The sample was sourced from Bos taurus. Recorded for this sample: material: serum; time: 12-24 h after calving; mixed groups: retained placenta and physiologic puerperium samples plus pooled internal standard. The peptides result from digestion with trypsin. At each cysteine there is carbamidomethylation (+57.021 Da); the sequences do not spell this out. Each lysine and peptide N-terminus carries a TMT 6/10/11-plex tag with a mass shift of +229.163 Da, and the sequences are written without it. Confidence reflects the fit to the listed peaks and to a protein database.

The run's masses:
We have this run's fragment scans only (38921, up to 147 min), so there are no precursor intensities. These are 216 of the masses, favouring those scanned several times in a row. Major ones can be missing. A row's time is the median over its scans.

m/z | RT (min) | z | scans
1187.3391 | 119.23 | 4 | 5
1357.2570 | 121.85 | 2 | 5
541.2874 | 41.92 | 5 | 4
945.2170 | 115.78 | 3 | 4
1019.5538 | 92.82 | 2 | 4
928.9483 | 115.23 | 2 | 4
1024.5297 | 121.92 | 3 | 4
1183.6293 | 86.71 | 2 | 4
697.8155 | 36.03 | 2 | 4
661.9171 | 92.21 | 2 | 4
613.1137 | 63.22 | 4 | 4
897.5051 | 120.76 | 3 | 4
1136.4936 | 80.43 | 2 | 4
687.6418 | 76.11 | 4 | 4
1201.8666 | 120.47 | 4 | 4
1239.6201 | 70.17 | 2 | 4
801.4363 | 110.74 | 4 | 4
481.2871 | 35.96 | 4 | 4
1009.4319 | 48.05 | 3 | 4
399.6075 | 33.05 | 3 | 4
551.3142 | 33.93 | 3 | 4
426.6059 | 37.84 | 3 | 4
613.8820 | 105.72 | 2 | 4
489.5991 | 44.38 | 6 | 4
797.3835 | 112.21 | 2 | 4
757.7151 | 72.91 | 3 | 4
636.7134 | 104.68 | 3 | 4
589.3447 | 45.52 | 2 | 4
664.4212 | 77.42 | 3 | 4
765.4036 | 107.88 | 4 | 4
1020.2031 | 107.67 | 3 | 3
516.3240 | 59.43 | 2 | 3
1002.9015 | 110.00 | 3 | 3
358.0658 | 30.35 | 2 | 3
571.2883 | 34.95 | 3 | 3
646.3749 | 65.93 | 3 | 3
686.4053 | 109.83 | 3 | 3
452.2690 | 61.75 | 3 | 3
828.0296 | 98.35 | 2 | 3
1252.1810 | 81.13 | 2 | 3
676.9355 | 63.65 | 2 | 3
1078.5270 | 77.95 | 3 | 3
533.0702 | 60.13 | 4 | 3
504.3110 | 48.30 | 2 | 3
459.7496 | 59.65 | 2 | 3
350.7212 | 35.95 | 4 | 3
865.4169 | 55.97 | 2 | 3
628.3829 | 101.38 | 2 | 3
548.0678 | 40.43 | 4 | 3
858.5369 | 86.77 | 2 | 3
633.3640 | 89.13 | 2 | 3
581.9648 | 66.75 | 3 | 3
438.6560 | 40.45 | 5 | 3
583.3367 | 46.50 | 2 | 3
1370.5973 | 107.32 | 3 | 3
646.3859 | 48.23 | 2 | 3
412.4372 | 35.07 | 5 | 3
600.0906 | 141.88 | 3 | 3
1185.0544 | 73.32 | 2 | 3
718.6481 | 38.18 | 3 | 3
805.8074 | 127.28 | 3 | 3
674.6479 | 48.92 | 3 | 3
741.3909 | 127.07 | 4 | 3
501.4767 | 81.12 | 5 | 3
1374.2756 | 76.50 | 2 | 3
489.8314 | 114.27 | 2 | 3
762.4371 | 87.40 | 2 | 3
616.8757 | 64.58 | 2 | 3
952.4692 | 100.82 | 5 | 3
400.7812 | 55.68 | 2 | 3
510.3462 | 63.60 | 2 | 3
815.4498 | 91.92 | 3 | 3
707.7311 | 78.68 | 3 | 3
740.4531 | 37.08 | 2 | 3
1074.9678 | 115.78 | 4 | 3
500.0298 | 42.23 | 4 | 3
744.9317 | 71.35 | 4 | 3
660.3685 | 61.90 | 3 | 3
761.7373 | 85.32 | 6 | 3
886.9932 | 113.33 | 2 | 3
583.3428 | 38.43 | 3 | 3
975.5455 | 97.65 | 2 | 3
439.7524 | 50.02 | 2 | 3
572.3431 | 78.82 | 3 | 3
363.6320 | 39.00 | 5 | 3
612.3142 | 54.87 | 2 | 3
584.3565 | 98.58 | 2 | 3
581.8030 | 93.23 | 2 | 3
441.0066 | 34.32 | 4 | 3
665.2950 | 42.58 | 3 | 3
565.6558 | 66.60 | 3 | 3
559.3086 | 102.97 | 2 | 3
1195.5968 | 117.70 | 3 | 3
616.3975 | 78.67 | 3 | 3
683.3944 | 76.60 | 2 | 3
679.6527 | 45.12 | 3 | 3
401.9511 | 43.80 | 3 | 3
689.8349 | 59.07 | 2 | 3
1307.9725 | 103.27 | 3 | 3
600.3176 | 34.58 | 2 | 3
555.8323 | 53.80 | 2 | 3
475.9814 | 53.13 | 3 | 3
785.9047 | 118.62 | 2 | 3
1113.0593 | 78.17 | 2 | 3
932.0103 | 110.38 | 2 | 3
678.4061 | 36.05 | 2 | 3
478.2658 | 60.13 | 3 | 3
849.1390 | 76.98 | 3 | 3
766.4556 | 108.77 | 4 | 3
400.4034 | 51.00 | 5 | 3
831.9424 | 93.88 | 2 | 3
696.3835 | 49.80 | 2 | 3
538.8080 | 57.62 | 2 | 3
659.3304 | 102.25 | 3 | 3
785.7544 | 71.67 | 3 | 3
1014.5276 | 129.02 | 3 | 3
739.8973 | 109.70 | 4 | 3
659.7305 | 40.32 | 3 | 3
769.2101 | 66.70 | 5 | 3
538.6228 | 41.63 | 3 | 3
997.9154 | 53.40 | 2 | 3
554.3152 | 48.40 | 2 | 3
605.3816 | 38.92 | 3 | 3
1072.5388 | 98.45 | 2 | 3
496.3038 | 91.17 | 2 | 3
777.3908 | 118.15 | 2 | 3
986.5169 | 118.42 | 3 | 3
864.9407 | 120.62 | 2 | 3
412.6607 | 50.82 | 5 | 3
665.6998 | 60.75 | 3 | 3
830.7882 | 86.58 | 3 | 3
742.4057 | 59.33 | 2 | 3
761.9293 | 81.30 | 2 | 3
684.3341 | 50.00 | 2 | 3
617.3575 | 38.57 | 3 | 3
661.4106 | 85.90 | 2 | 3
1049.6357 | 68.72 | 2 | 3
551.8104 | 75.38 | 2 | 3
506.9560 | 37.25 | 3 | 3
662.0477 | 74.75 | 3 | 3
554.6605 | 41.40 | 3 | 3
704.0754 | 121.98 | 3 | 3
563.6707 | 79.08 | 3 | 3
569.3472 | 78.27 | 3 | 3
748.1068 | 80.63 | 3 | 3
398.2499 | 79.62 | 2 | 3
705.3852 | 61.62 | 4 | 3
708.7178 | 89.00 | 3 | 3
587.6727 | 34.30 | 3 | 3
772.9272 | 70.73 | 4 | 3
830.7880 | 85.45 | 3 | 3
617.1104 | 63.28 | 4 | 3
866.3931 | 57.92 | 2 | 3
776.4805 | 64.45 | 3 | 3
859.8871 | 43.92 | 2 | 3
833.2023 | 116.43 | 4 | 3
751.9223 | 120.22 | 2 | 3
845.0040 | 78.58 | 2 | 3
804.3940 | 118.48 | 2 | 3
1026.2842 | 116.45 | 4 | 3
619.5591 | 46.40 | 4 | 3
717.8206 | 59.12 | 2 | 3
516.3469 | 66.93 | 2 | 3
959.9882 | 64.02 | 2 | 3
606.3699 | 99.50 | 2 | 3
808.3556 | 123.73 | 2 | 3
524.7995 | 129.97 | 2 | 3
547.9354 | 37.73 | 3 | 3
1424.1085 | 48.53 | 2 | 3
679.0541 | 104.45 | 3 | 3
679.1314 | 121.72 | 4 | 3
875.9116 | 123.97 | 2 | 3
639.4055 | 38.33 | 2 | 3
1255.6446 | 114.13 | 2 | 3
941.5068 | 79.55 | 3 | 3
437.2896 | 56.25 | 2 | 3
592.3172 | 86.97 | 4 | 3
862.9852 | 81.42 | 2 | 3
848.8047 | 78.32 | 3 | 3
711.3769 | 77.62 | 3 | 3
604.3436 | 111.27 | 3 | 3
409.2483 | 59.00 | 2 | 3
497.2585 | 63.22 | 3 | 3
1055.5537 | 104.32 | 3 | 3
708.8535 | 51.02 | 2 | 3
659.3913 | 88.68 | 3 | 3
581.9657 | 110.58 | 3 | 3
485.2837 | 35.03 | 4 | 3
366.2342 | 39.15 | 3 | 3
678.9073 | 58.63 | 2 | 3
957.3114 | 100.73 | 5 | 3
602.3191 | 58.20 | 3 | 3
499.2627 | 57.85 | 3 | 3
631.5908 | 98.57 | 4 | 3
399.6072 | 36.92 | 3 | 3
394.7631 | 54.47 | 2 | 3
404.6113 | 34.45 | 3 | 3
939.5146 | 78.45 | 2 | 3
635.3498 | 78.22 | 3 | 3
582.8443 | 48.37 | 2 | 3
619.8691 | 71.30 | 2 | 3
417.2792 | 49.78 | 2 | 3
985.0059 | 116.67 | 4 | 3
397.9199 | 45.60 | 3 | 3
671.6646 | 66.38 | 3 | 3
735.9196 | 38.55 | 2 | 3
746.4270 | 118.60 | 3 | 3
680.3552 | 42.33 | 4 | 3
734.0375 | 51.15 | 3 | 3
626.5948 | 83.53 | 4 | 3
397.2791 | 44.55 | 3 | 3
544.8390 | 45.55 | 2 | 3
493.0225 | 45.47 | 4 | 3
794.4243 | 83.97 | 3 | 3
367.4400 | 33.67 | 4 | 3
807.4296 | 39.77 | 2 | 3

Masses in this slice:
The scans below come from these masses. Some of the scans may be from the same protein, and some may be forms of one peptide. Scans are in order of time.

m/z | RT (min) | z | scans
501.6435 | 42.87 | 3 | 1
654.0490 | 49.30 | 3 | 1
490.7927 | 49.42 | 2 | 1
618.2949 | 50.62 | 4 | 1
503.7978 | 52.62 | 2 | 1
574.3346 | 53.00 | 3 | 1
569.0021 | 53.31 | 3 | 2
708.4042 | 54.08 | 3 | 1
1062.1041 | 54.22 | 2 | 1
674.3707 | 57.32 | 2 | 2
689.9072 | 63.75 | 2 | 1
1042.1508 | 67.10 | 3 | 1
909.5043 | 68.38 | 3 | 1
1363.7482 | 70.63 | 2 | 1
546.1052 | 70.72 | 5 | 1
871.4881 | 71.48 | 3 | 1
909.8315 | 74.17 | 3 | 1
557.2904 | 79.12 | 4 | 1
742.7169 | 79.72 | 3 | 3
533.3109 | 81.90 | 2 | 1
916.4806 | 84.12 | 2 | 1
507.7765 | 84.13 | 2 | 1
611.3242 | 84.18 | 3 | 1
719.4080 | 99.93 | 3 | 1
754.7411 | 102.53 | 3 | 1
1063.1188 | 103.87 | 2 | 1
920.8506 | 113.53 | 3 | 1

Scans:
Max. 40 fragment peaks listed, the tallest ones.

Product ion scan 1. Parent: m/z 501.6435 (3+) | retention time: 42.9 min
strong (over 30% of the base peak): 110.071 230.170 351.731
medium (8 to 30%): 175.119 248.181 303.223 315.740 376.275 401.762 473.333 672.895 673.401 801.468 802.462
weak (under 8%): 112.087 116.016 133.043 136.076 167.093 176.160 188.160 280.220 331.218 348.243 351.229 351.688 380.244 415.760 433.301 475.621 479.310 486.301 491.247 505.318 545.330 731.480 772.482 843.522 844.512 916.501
Peptide call: KN(deam)GAPAEK - 99%
Source protein: Acidic mammalian chitinase (CHIA, Q95M17)
Identified fragments:
- intact tag, 230.170
- b2 2+, 351.731
- y1, 376.275
- b3 2+, 380.244
- b4 2+, 415.760
- y2, 505.318
- y4, 673.401
- a3, 731.480
- y6, 801.468
- y7, 916.501

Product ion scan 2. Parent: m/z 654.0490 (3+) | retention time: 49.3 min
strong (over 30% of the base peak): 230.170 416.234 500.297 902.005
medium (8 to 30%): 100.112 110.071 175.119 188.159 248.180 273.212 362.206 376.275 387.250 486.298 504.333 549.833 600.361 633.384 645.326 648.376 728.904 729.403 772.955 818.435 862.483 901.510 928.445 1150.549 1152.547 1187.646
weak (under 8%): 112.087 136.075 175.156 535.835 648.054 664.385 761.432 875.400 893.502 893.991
Peptide call: ADKPEVTQEQK - 99%
Source protein: Alpha-1-acid glycoprotein (ORM1, Q3SZR3)
Identified fragments:
- intact tag, 230.170
- a1, 273.212
- y1, 376.275
- b3 2+, 387.250
- b2, 416.234
- b5 2+, 500.297
- y2, 504.333
- b6 2+, 549.833
- b7 2+, 600.361
- p-NH3 3+, 648.376
- b8 2+, 664.385
- b9 2+, 728.904
- b9 2+ 13C, 729.403
- y4, 761.432
- y9 2+, 772.955
- y5, 862.483
- y8, 1187.646

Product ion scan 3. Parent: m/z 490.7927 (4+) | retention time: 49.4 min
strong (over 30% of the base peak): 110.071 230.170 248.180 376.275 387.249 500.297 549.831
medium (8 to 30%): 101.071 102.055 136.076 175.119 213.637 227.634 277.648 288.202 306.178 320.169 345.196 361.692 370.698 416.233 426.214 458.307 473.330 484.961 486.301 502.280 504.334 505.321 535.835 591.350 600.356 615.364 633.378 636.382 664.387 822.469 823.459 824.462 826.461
The same neutral mass as scan 2, at another charge and at about the same time. The peaks in common include scan 2's b2, b3 2+, b5 2+, b6 2+, b7 2+, b8 2+, y1 and y2.
Peptide call: ADKPEVTQEQK - 90%
Source protein: Alpha-1-acid glycoprotein (ORM1, Q3SZR3)
Identified fragments:
- imm(Q), 101.071
- imm(E), 102.055
- intact tag, 230.170
- y1, 376.275
- b3 2+, 387.249
- b2, 416.233
- b5 2+, 500.297
- y2, 504.334
- b6 2+, 549.831
- b7-H2O 2+, 591.350
- b7 2+, 600.356
- y3-H2O, 615.364
- y3, 633.378
- b8 2+, 664.387

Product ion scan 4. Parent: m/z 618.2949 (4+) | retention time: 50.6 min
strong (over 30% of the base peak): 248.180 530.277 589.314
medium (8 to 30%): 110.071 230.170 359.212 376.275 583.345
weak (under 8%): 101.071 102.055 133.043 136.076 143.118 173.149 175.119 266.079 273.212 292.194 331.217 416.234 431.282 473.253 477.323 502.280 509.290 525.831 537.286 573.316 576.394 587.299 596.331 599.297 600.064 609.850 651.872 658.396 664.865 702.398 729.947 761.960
Peptide call: unassigned

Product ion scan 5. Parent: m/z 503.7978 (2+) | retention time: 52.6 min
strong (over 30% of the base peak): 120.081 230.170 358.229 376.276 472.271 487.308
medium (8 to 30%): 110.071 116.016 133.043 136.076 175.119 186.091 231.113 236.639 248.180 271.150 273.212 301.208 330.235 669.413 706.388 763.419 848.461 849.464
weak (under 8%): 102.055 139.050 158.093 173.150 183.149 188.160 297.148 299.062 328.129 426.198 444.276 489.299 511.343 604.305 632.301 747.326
Peptide call: APITGYR - 95%
Source protein: Fibronectin (FN1, P07589)
Identified fragments:
- imm(Y), 136.076
- y1-NH3, 158.093
- y1, 175.119
- intact tag, 230.170
- a1, 273.212
- b1, 301.208
- b3, 511.343
- b5, 669.413
- y6, 706.388

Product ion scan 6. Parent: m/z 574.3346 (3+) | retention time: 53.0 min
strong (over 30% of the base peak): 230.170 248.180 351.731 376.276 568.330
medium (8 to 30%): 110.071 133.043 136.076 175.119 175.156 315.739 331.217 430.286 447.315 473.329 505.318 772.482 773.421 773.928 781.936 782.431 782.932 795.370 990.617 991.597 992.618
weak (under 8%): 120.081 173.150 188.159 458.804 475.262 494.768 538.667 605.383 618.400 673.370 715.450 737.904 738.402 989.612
Peptide call: unknown

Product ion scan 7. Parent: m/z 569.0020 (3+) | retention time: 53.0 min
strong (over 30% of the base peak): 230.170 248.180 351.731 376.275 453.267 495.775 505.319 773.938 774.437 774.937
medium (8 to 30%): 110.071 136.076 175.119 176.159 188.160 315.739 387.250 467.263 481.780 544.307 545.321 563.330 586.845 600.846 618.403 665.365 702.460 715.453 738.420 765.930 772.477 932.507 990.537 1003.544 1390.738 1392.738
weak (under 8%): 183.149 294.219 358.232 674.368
Peptide call: KDACGPLEK - 99%
Source protein: Alpha-1-acid glycoprotein (ORM1, Q3SZR3)
Identified fragments:
- intact tag, 230.170
- b1 2+, 294.219
- b2 2+, 351.731
- y4 2+, 358.232
- y1, 376.275
- b3 2+, 387.250
- b4 2+, 467.263
- b5 2+, 495.775
- y2, 505.319
- b6 2+, 544.307
- p-NH3 3+, 563.330
- b7 2+, 600.846
- y3, 618.403
- b8 2+, 665.365
- b2, 702.460
- y4, 715.453
- y5, 772.477
- y6, 932.507
- b5, 990.537
- y7, 1003.544

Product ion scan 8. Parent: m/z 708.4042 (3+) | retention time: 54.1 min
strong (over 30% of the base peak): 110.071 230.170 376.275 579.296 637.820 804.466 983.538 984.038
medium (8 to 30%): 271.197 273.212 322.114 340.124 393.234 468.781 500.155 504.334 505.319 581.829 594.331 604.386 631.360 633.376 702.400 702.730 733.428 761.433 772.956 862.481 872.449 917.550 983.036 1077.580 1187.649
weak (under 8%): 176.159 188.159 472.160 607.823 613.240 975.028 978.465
Relative to scan 3, this peptide measures about 163.05 Da heavier. Recurring here: scan 3's y1, y2 and y3. Moved by the same mass, divided by the ion's charge: that scan's b2 to 579.296 (b3 here), b3 2+ to 468.781 (b4 2+ here), b5 2+ to 581.829 (b6 2+ here), b6 2+ to 631.360 (b7 2+ here).
Peptide call: YADKPEVTQEQK - 99%
Source protein: Alpha-1-acid glycoprotein (ORM1, Q3SZR3)
Identified fragments:
- intact tag, 230.170
- y1, 376.275
- b1, 393.234
- b4 2+, 468.781
- y2, 504.334
- b3, 579.296
- b6 2+, 581.829
- y8 2+, 594.331
- b7 2+, 631.360
- y3, 633.376
- p-H2O 3+, 702.400
- p-NH3 3+, 702.730
- y4, 761.433
- y9 2+, 772.956
- y5, 862.481
- y8, 1187.649

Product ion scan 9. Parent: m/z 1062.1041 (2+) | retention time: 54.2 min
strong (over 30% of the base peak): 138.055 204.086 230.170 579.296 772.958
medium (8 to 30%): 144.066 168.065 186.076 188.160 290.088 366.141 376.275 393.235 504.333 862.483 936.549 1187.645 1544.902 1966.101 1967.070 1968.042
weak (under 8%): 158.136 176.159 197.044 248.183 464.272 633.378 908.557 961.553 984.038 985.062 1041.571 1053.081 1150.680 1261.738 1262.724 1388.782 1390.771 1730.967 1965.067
The same neutral mass as scan 8, in a different charge state and at about the same time. Shared peaks include scan 8's b1, b3, y1, y2, y3, y5, y8 and y9 2+.
Peptide call: YADKPEVTQEQK - 99%
Source protein: Alpha-1-acid glycoprotein (ORM1, Q3SZR3)
Identified fragments:
- intact tag, 230.170
- y1, 376.275
- b1, 393.235
- b2, 464.272
- y2, 504.333
- b3, 579.296
- y3, 633.378
- y9 2+, 772.958
- y5, 862.483
- a4, 908.557
- b4, 936.549
- y6, 961.553
- y8, 1187.645
- y9, 1544.902
- y11, 1730.967

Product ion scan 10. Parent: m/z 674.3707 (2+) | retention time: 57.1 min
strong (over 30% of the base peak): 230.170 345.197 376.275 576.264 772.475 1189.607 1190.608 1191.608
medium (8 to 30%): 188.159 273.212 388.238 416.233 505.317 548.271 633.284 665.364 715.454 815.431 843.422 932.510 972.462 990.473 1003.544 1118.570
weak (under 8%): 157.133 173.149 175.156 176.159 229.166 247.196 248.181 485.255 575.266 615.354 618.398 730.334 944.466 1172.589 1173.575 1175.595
Relative to scan 7, this peptide measures about 357.26 Da lighter. Shared peaks include scan 7's y1, y2, y3, y4, y5, y6 and y7. Moved by the same mass: that scan's b2 to 345.197 (b1 here), b5 to 633.284 (b4 here).
Peptide call: DACGPLEK - 99%
Source protein: Alpha-1-acid glycoprotein (ORM1, Q3SZR3)
Identified fragments:
- intact tag, 230.170
- b1, 345.197
- y1, 376.275
- a2, 388.238
- b2, 416.233
- y2, 505.317
- a3, 548.271
- b3, 576.264
- y3, 618.398
- b4, 633.284
- p-H2O 2+, 665.364
- y4, 715.454
- b5, 730.334
- y5, 772.475
- a6, 815.431
- b6, 843.422
- y6, 932.510
- a7, 944.466
- b7, 972.462
- y7, 1003.544

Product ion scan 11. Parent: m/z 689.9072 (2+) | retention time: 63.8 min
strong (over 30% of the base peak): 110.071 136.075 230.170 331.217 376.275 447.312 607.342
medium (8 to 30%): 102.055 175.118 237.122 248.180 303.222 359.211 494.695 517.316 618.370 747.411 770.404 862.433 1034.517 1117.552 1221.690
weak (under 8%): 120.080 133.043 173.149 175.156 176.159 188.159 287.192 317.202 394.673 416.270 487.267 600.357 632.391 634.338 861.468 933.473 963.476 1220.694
Peptide call: EQFLQQK - 95%
Source protein: Golgin A3 (GOLGA3, A0AAA9SFD3)
Identified fragments:
- imm(E), 102.055
- imm(F), 120.080
- intact tag, 230.170
- a1, 331.217
- b1, 359.211
- y1, 376.275
- b2, 487.267
- y3, 632.391
- b3, 634.338

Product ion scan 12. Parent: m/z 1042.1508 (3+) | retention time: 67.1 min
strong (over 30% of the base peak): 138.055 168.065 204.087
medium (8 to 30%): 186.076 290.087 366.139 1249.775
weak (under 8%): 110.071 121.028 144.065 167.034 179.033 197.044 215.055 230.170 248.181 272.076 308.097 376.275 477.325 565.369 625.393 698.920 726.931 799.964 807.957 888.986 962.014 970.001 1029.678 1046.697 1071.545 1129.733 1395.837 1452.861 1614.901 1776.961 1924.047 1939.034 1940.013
Peptide call: none found

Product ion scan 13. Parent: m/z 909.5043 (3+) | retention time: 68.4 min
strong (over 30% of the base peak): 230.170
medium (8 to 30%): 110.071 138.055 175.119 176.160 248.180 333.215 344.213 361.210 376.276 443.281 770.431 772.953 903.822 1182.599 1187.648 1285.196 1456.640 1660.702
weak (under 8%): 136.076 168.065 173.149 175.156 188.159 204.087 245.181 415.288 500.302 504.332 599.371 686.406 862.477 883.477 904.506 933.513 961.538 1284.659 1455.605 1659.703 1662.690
Relative to scan 9, this peptide measures about 603.30 Da heavier. Shared peaks include that scan's y1, y2, y5, y6, y8 and y9 2+. Moved by the same mass: that scan's b3 to 1182.599 (b9 here).
Peptide call: NVGVSFYADKPEVTQEQK - 98%
Source protein: Alpha-1-acid glycoprotein (ORM1, Q3SZR3)
Identified fragments:
- imm(Y), 136.076
- intact tag, 230.170
- b1, 344.213
- y1, 376.276
- a2, 415.288
- b2, 443.281
- b3, 500.302
- y2, 504.332
- b4, 599.371
- b5, 686.406
- b10 2+, 770.431
- y9 2+, 772.953
- y5, 862.477
- b12 2+, 883.477
- p-NH3 3+, 903.822
- y6, 961.538
- b9, 1182.599
- y8, 1187.648

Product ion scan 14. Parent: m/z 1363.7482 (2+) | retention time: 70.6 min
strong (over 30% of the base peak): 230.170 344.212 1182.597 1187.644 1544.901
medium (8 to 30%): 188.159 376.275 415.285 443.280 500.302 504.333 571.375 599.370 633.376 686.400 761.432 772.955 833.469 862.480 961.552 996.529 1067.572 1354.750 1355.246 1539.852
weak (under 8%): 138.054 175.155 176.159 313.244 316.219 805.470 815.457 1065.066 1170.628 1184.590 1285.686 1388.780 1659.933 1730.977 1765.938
Same neutral mass as scan 13, in a different charge state, but 2 min later. Shared peaks include that scan's b5, b9, y1, y2, y5, y6, y8 and y9 2+.
Peptide call: NVGVSFYADKPEVTQEQK - 99%
Source protein: Alpha-1-acid glycoprotein (ORM1, Q3SZR3)
Identified fragments:
- intact tag, 230.170
- a1, 316.219
- b1, 344.212
- y1, 376.275
- a2, 415.285
- b2, 443.280
- b3, 500.302
- y2, 504.333
- a4, 571.375
- b4, 599.370
- y3, 633.376
- b5, 686.400
- y4, 761.432
- y9 2+, 772.955
- a6, 805.470
- b6-H2O, 815.457
- b6, 833.469
- y5, 862.480
- y6, 961.552
- b7, 996.529
- b8, 1067.572
- y8-NH3, 1170.628
- b9, 1182.597
- y8, 1187.644
- p-H2O 2+, 1354.750
- p-NH3 2+, 1355.246
- b10, 1539.852
- y9, 1544.901
- y10, 1659.933
- y11, 1730.977
- b12, 1765.938

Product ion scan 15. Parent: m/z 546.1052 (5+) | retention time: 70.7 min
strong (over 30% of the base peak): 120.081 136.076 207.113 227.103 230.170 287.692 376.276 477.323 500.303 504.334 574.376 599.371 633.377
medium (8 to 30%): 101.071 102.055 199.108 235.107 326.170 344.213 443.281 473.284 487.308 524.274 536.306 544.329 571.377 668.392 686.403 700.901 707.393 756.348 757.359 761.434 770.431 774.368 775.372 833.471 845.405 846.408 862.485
Same neutral mass as scan 13, at another charge, but 2 min later. Recurring here: scan 13's b2, b3, b4, b5, b10 2+, y1, y2 and y5.
Peptide call: NVGVSFYADKPEVTQEQK - 99%
Source protein: Alpha-1-acid glycoprotein (ORM1, Q3SZR3)
Identified fragments:
- imm(Q), 101.071
- imm(E), 102.055
- imm(F), 120.081
- imm(Y), 136.076
- internal-PE-CO, 199.108
- internal-SF-CO, 207.113
- internal-PE, 227.103
- intact tag, 230.170
- internal-SF, 235.107
- internal-PEV, 326.170
- b1, 344.213
- y1, 376.276
- b2, 443.281
- y2-NH3, 487.308
- b3, 500.303
- y2, 504.334
- internal-ADK, 544.329
- a4, 571.377
- b4, 599.371
- y3, 633.377
- b5-H2O, 668.392
- b5, 686.403
- internal-YADK, 707.393
- y4, 761.434
- b10 2+, 770.431
- b6, 833.471
- y5, 862.485

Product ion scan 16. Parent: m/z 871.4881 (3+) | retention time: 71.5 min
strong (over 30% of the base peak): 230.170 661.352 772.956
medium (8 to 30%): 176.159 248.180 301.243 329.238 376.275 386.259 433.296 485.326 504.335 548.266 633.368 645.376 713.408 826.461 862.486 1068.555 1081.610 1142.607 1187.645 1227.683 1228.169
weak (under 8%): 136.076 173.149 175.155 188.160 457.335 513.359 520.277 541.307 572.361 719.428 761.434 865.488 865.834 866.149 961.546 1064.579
Against scan 14, the neutral mass is about 114.04 Da lighter. Recurring here: scan 14's y1, y2, y3, y4, y5, y6, y8 and y9 2+. Moved by the same mass: scan 14's b2 to 329.238 (b1 here), b3 to 386.259 (b2 here), b4 to 485.326 (b3 here), b5 to 572.361 (b4 here), b6 to 719.428 (b5 here).
Peptide call: VGVSFYADKPEVTQEQK - 99%
Source protein: Alpha-1-acid glycoprotein (ORM1, Q3SZR3)
Identified fragments:
- imm(Y), 136.076
- intact tag, 230.170
- a1, 301.243
- b1, 329.238
- y1, 376.275
- b2, 386.259
- a3, 457.335
- b3, 485.326
- y2, 504.335
- b4, 572.361
- y3, 633.368
- b9 2+, 713.408
- b5, 719.428
- y4, 761.434
- y9 2+, 772.956
- b11 2+, 826.461
- y5, 862.486
- p-H2O 3+, 865.488
- y6, 961.546
- y14 2+, 1064.579
- b8, 1068.555
- y16 2+, 1142.607
- y8, 1187.645

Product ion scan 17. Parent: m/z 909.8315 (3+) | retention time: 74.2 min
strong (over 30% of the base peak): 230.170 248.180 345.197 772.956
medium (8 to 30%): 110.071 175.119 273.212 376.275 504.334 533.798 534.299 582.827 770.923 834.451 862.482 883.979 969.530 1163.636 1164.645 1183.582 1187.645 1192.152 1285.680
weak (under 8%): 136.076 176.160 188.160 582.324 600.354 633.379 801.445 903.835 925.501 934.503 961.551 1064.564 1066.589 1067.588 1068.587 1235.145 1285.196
Against scan 13, the neutral mass is about 0.98 Da heavier. Recurring here: that scan's y1, y2, y5, y6, y8 and y9 2+. Shifted by that mass, divided by the ion's charge: scan 13's b1 to 345.197, b4 to 600.354, b9 to 1183.582, b10 2+ to 770.923, b12 2+ to 883.979.
Peptide call: N(deam)VGVSFYADKPEVTQEQK - 99%
Source protein: Alpha-1-acid glycoprotein (ORM1, Q3SZR3)
Identified fragments:
- imm(Y), 136.076
- intact tag, 230.170
- b1, 345.197
- y1, 376.275
- y2, 504.334
- b4, 600.354
- y3, 633.379
- b10 2+, 770.923
- y9 2+, 772.956
- b6, 834.451
- y5, 862.482
- b12 2+, 883.979
- p-H2O 3+, 903.835
- y6, 961.551
- y14 2+, 1064.564
- b9, 1183.582
- y8, 1187.645
- y17 2+, 1192.152

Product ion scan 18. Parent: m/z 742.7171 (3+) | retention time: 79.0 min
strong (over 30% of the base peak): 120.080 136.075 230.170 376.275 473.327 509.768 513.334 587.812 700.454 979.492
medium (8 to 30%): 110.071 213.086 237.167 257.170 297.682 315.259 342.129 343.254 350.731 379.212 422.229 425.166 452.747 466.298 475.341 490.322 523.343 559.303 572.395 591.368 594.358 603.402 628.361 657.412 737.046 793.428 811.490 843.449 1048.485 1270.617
Peptide call: IFTSDADFSGITNDHK - 99%
Source protein: Endopin 2C (Q32T06)
Identified fragments:
- imm(H), 110.071
- imm(F), 120.080
- intact tag, 230.170
- y2 2+, 257.170
- a1, 315.259
- b1, 343.254
- y1, 376.275
- y5 2+, 422.229
- b2, 490.322
- y2, 513.334
- b3, 591.368
- y3, 628.361
- p-NH3 3+, 737.046
- b5, 793.428
- y5, 843.449
- b7, 979.492
- b10, 1270.617

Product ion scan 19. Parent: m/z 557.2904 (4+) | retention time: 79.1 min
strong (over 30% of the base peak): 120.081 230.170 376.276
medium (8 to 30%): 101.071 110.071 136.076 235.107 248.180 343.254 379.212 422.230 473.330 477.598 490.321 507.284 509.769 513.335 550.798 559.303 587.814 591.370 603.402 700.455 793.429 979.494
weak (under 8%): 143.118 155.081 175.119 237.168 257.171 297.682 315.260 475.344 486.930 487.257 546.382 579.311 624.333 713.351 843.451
The same neutral mass as scan 18, in a different charge state and at about the same time. Shared peaks include scan 18's b3, b5, b7, y1, y2, y2 2+, y5 and y5 2+.
Peptide call: IFTSDADFSGITNDHK - 99%
Source protein: Endopin 2C (Q32T06)
Identified fragments:
- imm(H), 110.071
- imm(F), 120.081
- intact tag, 230.170
- internal-FS, 235.107
- y2 2+, 257.171
- a1, 315.260
- b1, 343.254
- y1, 376.276
- y5 2+, 422.230
- b2, 490.321
- y7 2+, 507.284
- y2, 513.335
- y8 2+, 550.798
- b3, 591.370
- y9 2+, 624.333
- b5, 793.429
- y5, 843.451
- b7, 979.494

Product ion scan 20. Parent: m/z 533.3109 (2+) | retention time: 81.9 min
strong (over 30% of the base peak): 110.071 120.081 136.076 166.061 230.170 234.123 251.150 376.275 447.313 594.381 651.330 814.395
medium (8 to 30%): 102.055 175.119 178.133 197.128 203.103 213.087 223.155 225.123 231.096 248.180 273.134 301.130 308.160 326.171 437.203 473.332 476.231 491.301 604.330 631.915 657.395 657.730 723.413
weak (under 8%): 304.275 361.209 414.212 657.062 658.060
Peptide call: not identified

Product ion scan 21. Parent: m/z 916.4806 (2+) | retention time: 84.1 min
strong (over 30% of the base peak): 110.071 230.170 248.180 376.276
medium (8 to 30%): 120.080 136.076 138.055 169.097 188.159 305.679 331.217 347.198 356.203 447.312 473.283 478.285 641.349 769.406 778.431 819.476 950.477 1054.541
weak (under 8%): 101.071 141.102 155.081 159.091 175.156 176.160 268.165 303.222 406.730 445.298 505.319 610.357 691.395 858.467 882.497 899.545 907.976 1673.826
Peptide call: TFYQIGDSWEK - 90%
Source protein: Fibronectin (FN1, P07589)
Identified fragments:
- imm(Q), 101.071
- imm(F), 120.080
- imm(Y), 136.076
- imm(W), 159.091
- intact tag, 230.170
- a1, 303.222
- b1, 331.217
- y1, 376.276
- b2, 478.285
- y2, 505.319
- b3, 641.349
- y3, 691.395
- b4, 769.406
- y4, 778.431
- b5, 882.497
- p-NH3 2+, 907.976
- y6, 950.477
- b7, 1054.541

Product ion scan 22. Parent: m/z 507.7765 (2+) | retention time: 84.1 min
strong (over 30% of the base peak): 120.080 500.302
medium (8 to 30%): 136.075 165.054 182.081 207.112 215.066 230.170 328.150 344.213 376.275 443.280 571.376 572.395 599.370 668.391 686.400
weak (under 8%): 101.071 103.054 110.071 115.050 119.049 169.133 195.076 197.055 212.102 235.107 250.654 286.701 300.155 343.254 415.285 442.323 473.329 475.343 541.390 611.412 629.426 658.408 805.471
Against scan 14, this peptide measures about 1711.94 Da lighter. Recurring here: scan 14's b1, b2, b3, b4 and b5.
Peptide call: NVGVSFY - 99%
Source protein: Alpha-1-acid glycoprotein (ORM1, Q3SZR3)
Identified fragments:
- imm(F), 120.080
- imm(Y), 136.075
- y1, 182.081
- internal-SF-CO, 207.112
- intact tag, 230.170
- internal-SF, 235.107
- b1, 344.213
- a2, 415.285
- b2, 443.280
- b3, 500.302
- a4, 571.376
- b4, 599.370
- a5, 658.408
- b5-H2O, 668.391
- b5, 686.400

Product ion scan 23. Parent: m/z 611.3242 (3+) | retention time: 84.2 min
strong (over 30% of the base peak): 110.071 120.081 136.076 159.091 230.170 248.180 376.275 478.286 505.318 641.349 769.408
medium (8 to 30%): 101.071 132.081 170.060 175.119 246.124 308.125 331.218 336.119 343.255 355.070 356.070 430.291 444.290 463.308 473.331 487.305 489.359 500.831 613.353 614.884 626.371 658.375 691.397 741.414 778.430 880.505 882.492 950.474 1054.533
Same neutral mass as scan 21, in a different charge state and at about the same time. Shared peaks include scan 21's b4, b5, b7, y1, y2, y3, y4 and y6.
Peptide call: TFYQIGDSWEK - 99%
Source protein: Fibronectin (FN1, P07589)
Identified fragments:
- imm(Q), 101.071
- imm(F), 120.081
- imm(Y), 136.076
- imm(W), 159.091
- intact tag, 230.170
- b1, 331.218
- y1, 376.275
- b2, 478.286
- y2-H2O, 487.305
- y2, 505.318
- a3, 613.353
- b3, 641.349
- y3, 691.397
- a4, 741.414
- b4, 769.408
- y4, 778.430
- b5, 882.492
- y6, 950.474
- b7, 1054.533

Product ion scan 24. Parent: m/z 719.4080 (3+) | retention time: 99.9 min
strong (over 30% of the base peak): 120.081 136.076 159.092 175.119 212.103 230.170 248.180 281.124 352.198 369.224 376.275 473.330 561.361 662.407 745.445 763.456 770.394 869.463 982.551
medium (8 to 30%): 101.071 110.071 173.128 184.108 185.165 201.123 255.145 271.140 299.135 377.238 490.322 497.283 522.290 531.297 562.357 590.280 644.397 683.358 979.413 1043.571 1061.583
Peptide call: FLATTPNSLLVSWQPPR - 99%
Source protein: Fibronectin (FN1, P07589)
Identified fragments:
- imm(Q), 101.071
- imm(F), 120.081
- imm(W), 159.092
- internal-SL-CO, 173.128
- y1, 175.119
- internal-PN-CO, 184.108
- internal-SL, 201.123
- internal-PN, 212.103
- intact tag, 230.170
- y2-NH3, 255.145
- internal-PNS-H2O, 281.124
- internal-PNS, 299.135
- y3-NH3, 352.198
- y3, 369.224
- b1, 377.238
- b2, 490.322
- y4, 497.283
- b3, 561.361
- b4-H2O, 644.397
- b4, 662.407
- y5, 683.358
- b5-H2O, 745.445
- b5, 763.456
- y6, 770.394
- y7, 869.463
- y8, 982.551
- b8-H2O, 1043.571
- b8, 1061.583

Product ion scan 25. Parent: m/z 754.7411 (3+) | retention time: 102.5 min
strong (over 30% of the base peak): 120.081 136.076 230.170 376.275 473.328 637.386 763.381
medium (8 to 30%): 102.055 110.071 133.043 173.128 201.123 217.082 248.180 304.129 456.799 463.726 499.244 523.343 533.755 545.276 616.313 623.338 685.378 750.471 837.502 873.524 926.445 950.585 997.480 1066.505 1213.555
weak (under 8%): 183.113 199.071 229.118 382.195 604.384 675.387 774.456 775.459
Peptide call: DAEAFYASEVLSINFK - 99%
Source protein: Endopin 2C (Q32T06)
Identified fragments:
- imm(E), 102.055
- imm(F), 120.081
- imm(Y), 136.076
- internal-LS-CO, 173.128
- internal-LS-H2O, 183.113
- internal-SE-H2O, 199.071
- internal-LS, 201.123
- internal-SE, 217.082
- internal-EV, 229.118
- intact tag, 230.170
- y1, 376.275
- y2, 523.343
- b3, 545.276
- b4, 616.313
- y3, 637.386
- y4, 750.471
- b5, 763.381
- y5, 837.502
- b6, 926.445
- y6, 950.585
- b7, 997.480
- b8-H2O, 1066.505
- b9, 1213.555

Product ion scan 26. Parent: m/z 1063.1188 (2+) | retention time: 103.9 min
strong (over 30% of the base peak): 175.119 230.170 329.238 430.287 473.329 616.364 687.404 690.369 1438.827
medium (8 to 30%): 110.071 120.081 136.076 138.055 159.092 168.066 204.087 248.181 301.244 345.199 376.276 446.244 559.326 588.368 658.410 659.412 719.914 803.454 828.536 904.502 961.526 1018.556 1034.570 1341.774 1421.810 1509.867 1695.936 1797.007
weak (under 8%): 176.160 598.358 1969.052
Peptide call: VTWAPPSSIELTNLLVR - 90%
Source protein: Fibronectin (FN1, P07589)
Identified fragments:
- imm(W), 159.092
- y1, 175.119
- intact tag, 230.170
- a1, 301.244
- b1, 329.238
- b2, 430.287
- a3, 588.368
- b3-H2O, 598.358
- b3, 616.364
- a4, 659.412
- b4, 687.404
- y13 2+, 719.914
- y7, 828.536
- y12, 1341.774
- y13-NH3, 1421.810
- y13, 1438.827
- y14, 1509.867
- y15, 1695.936
- y16, 1797.007

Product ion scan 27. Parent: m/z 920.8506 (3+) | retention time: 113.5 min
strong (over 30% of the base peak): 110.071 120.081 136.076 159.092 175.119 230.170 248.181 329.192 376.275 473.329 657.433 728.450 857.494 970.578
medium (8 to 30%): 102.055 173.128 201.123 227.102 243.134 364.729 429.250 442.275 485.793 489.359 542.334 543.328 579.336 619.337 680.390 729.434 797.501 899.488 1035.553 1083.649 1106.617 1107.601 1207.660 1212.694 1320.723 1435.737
Peptide call: SLGGLAELLELDLTANQLTHLPGR - 99%
Source protein: Insulin-like growth factor-binding protein complex acid labile subunit (IGFALS, A0AAA9TBM6)
Identified fragments:
- imm(E), 102.055
- imm(H), 110.071
- y1, 175.119
- intact tag, 230.170
- internal-EL, 243.134
- y3, 329.192
- y4, 442.275
- y5, 579.336
- y6, 680.390
- b6, 728.450
- b7, 857.494
- b8, 970.578
- y9, 1035.553
- b9, 1083.649
- y10, 1106.617
- y11, 1207.660
- b10, 1212.694
- y12, 1320.723
- y13, 1435.737

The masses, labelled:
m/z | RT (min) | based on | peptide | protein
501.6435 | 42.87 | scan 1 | KN(deam)GAPAEK | CHIA
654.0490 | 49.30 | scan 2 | ADKPEVTQEQK | ORM1
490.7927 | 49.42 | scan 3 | ADKPEVTQEQK | ORM1
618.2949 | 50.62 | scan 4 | no label | -
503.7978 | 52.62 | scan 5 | APITGYR | FN1
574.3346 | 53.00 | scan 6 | no label | -
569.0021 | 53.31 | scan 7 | KDACGPLEK | ORM1
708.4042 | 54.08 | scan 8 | YADKPEVTQEQK | ORM1
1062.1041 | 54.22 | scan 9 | YADKPEVTQEQK | ORM1
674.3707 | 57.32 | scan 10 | DACGPLEK | ORM1
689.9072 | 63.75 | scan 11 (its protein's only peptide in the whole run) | EQFLQQK | GOLGA3 (rests on one peptide)
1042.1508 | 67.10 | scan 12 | no label | -
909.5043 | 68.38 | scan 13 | NVGVSFYADKPEVTQEQK | ORM1
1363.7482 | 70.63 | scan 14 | NVGVSFYADKPEVTQEQK | ORM1
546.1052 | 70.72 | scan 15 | NVGVSFYADKPEVTQEQK | ORM1
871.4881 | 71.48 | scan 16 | VGVSFYADKPEVTQEQK | ORM1
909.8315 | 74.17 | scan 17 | N(deam)VGVSFYADKPEVTQEQK | ORM1
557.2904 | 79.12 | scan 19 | IFTSDADFSGITNDHK | Endopin 2C (Q32T06)
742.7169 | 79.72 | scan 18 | IFTSDADFSGITNDHK | Endopin 2C (Q32T06)
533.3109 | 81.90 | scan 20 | no label | -
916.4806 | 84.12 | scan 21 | TFYQIGDSWEK | FN1
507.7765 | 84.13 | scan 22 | NVGVSFY | ORM1
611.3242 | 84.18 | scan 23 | TFYQIGDSWEK | FN1
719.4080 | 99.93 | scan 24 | FLATTPNSLLVSWQPPR | FN1
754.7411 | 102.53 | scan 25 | DAEAFYASEVLSINFK | Endopin 2C (Q32T06)
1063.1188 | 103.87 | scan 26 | VTWAPPSSIELTNLLVR | FN1
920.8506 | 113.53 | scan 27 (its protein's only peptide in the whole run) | SLGGLAELLELDLTANQLTHLPGR | IGFALS (rests on one peptide)

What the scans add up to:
- Scans 2, 3, 7, 8, 9, 10, 13, 14, 15, 16, 17 and 22: 7 peptides of Alpha-1-acid glycoprotein (ORM1, Q3SZR3). These scans cover residues 140-157 and 181-189 of its 202 residues.
- Scans 5, 21, 23, 24 and 26: 4 peptides of Fibronectin (FN1, P07589). These scans cover residues 569-579, 837-843, 1377-1393 and 2003-2019 of its 2478 residues.
- Scans 18, 19 and 25: 2 peptides of Endopin 2C (Q32T06). These scans cover residues 150-165 and 329-344 of its 414 residues.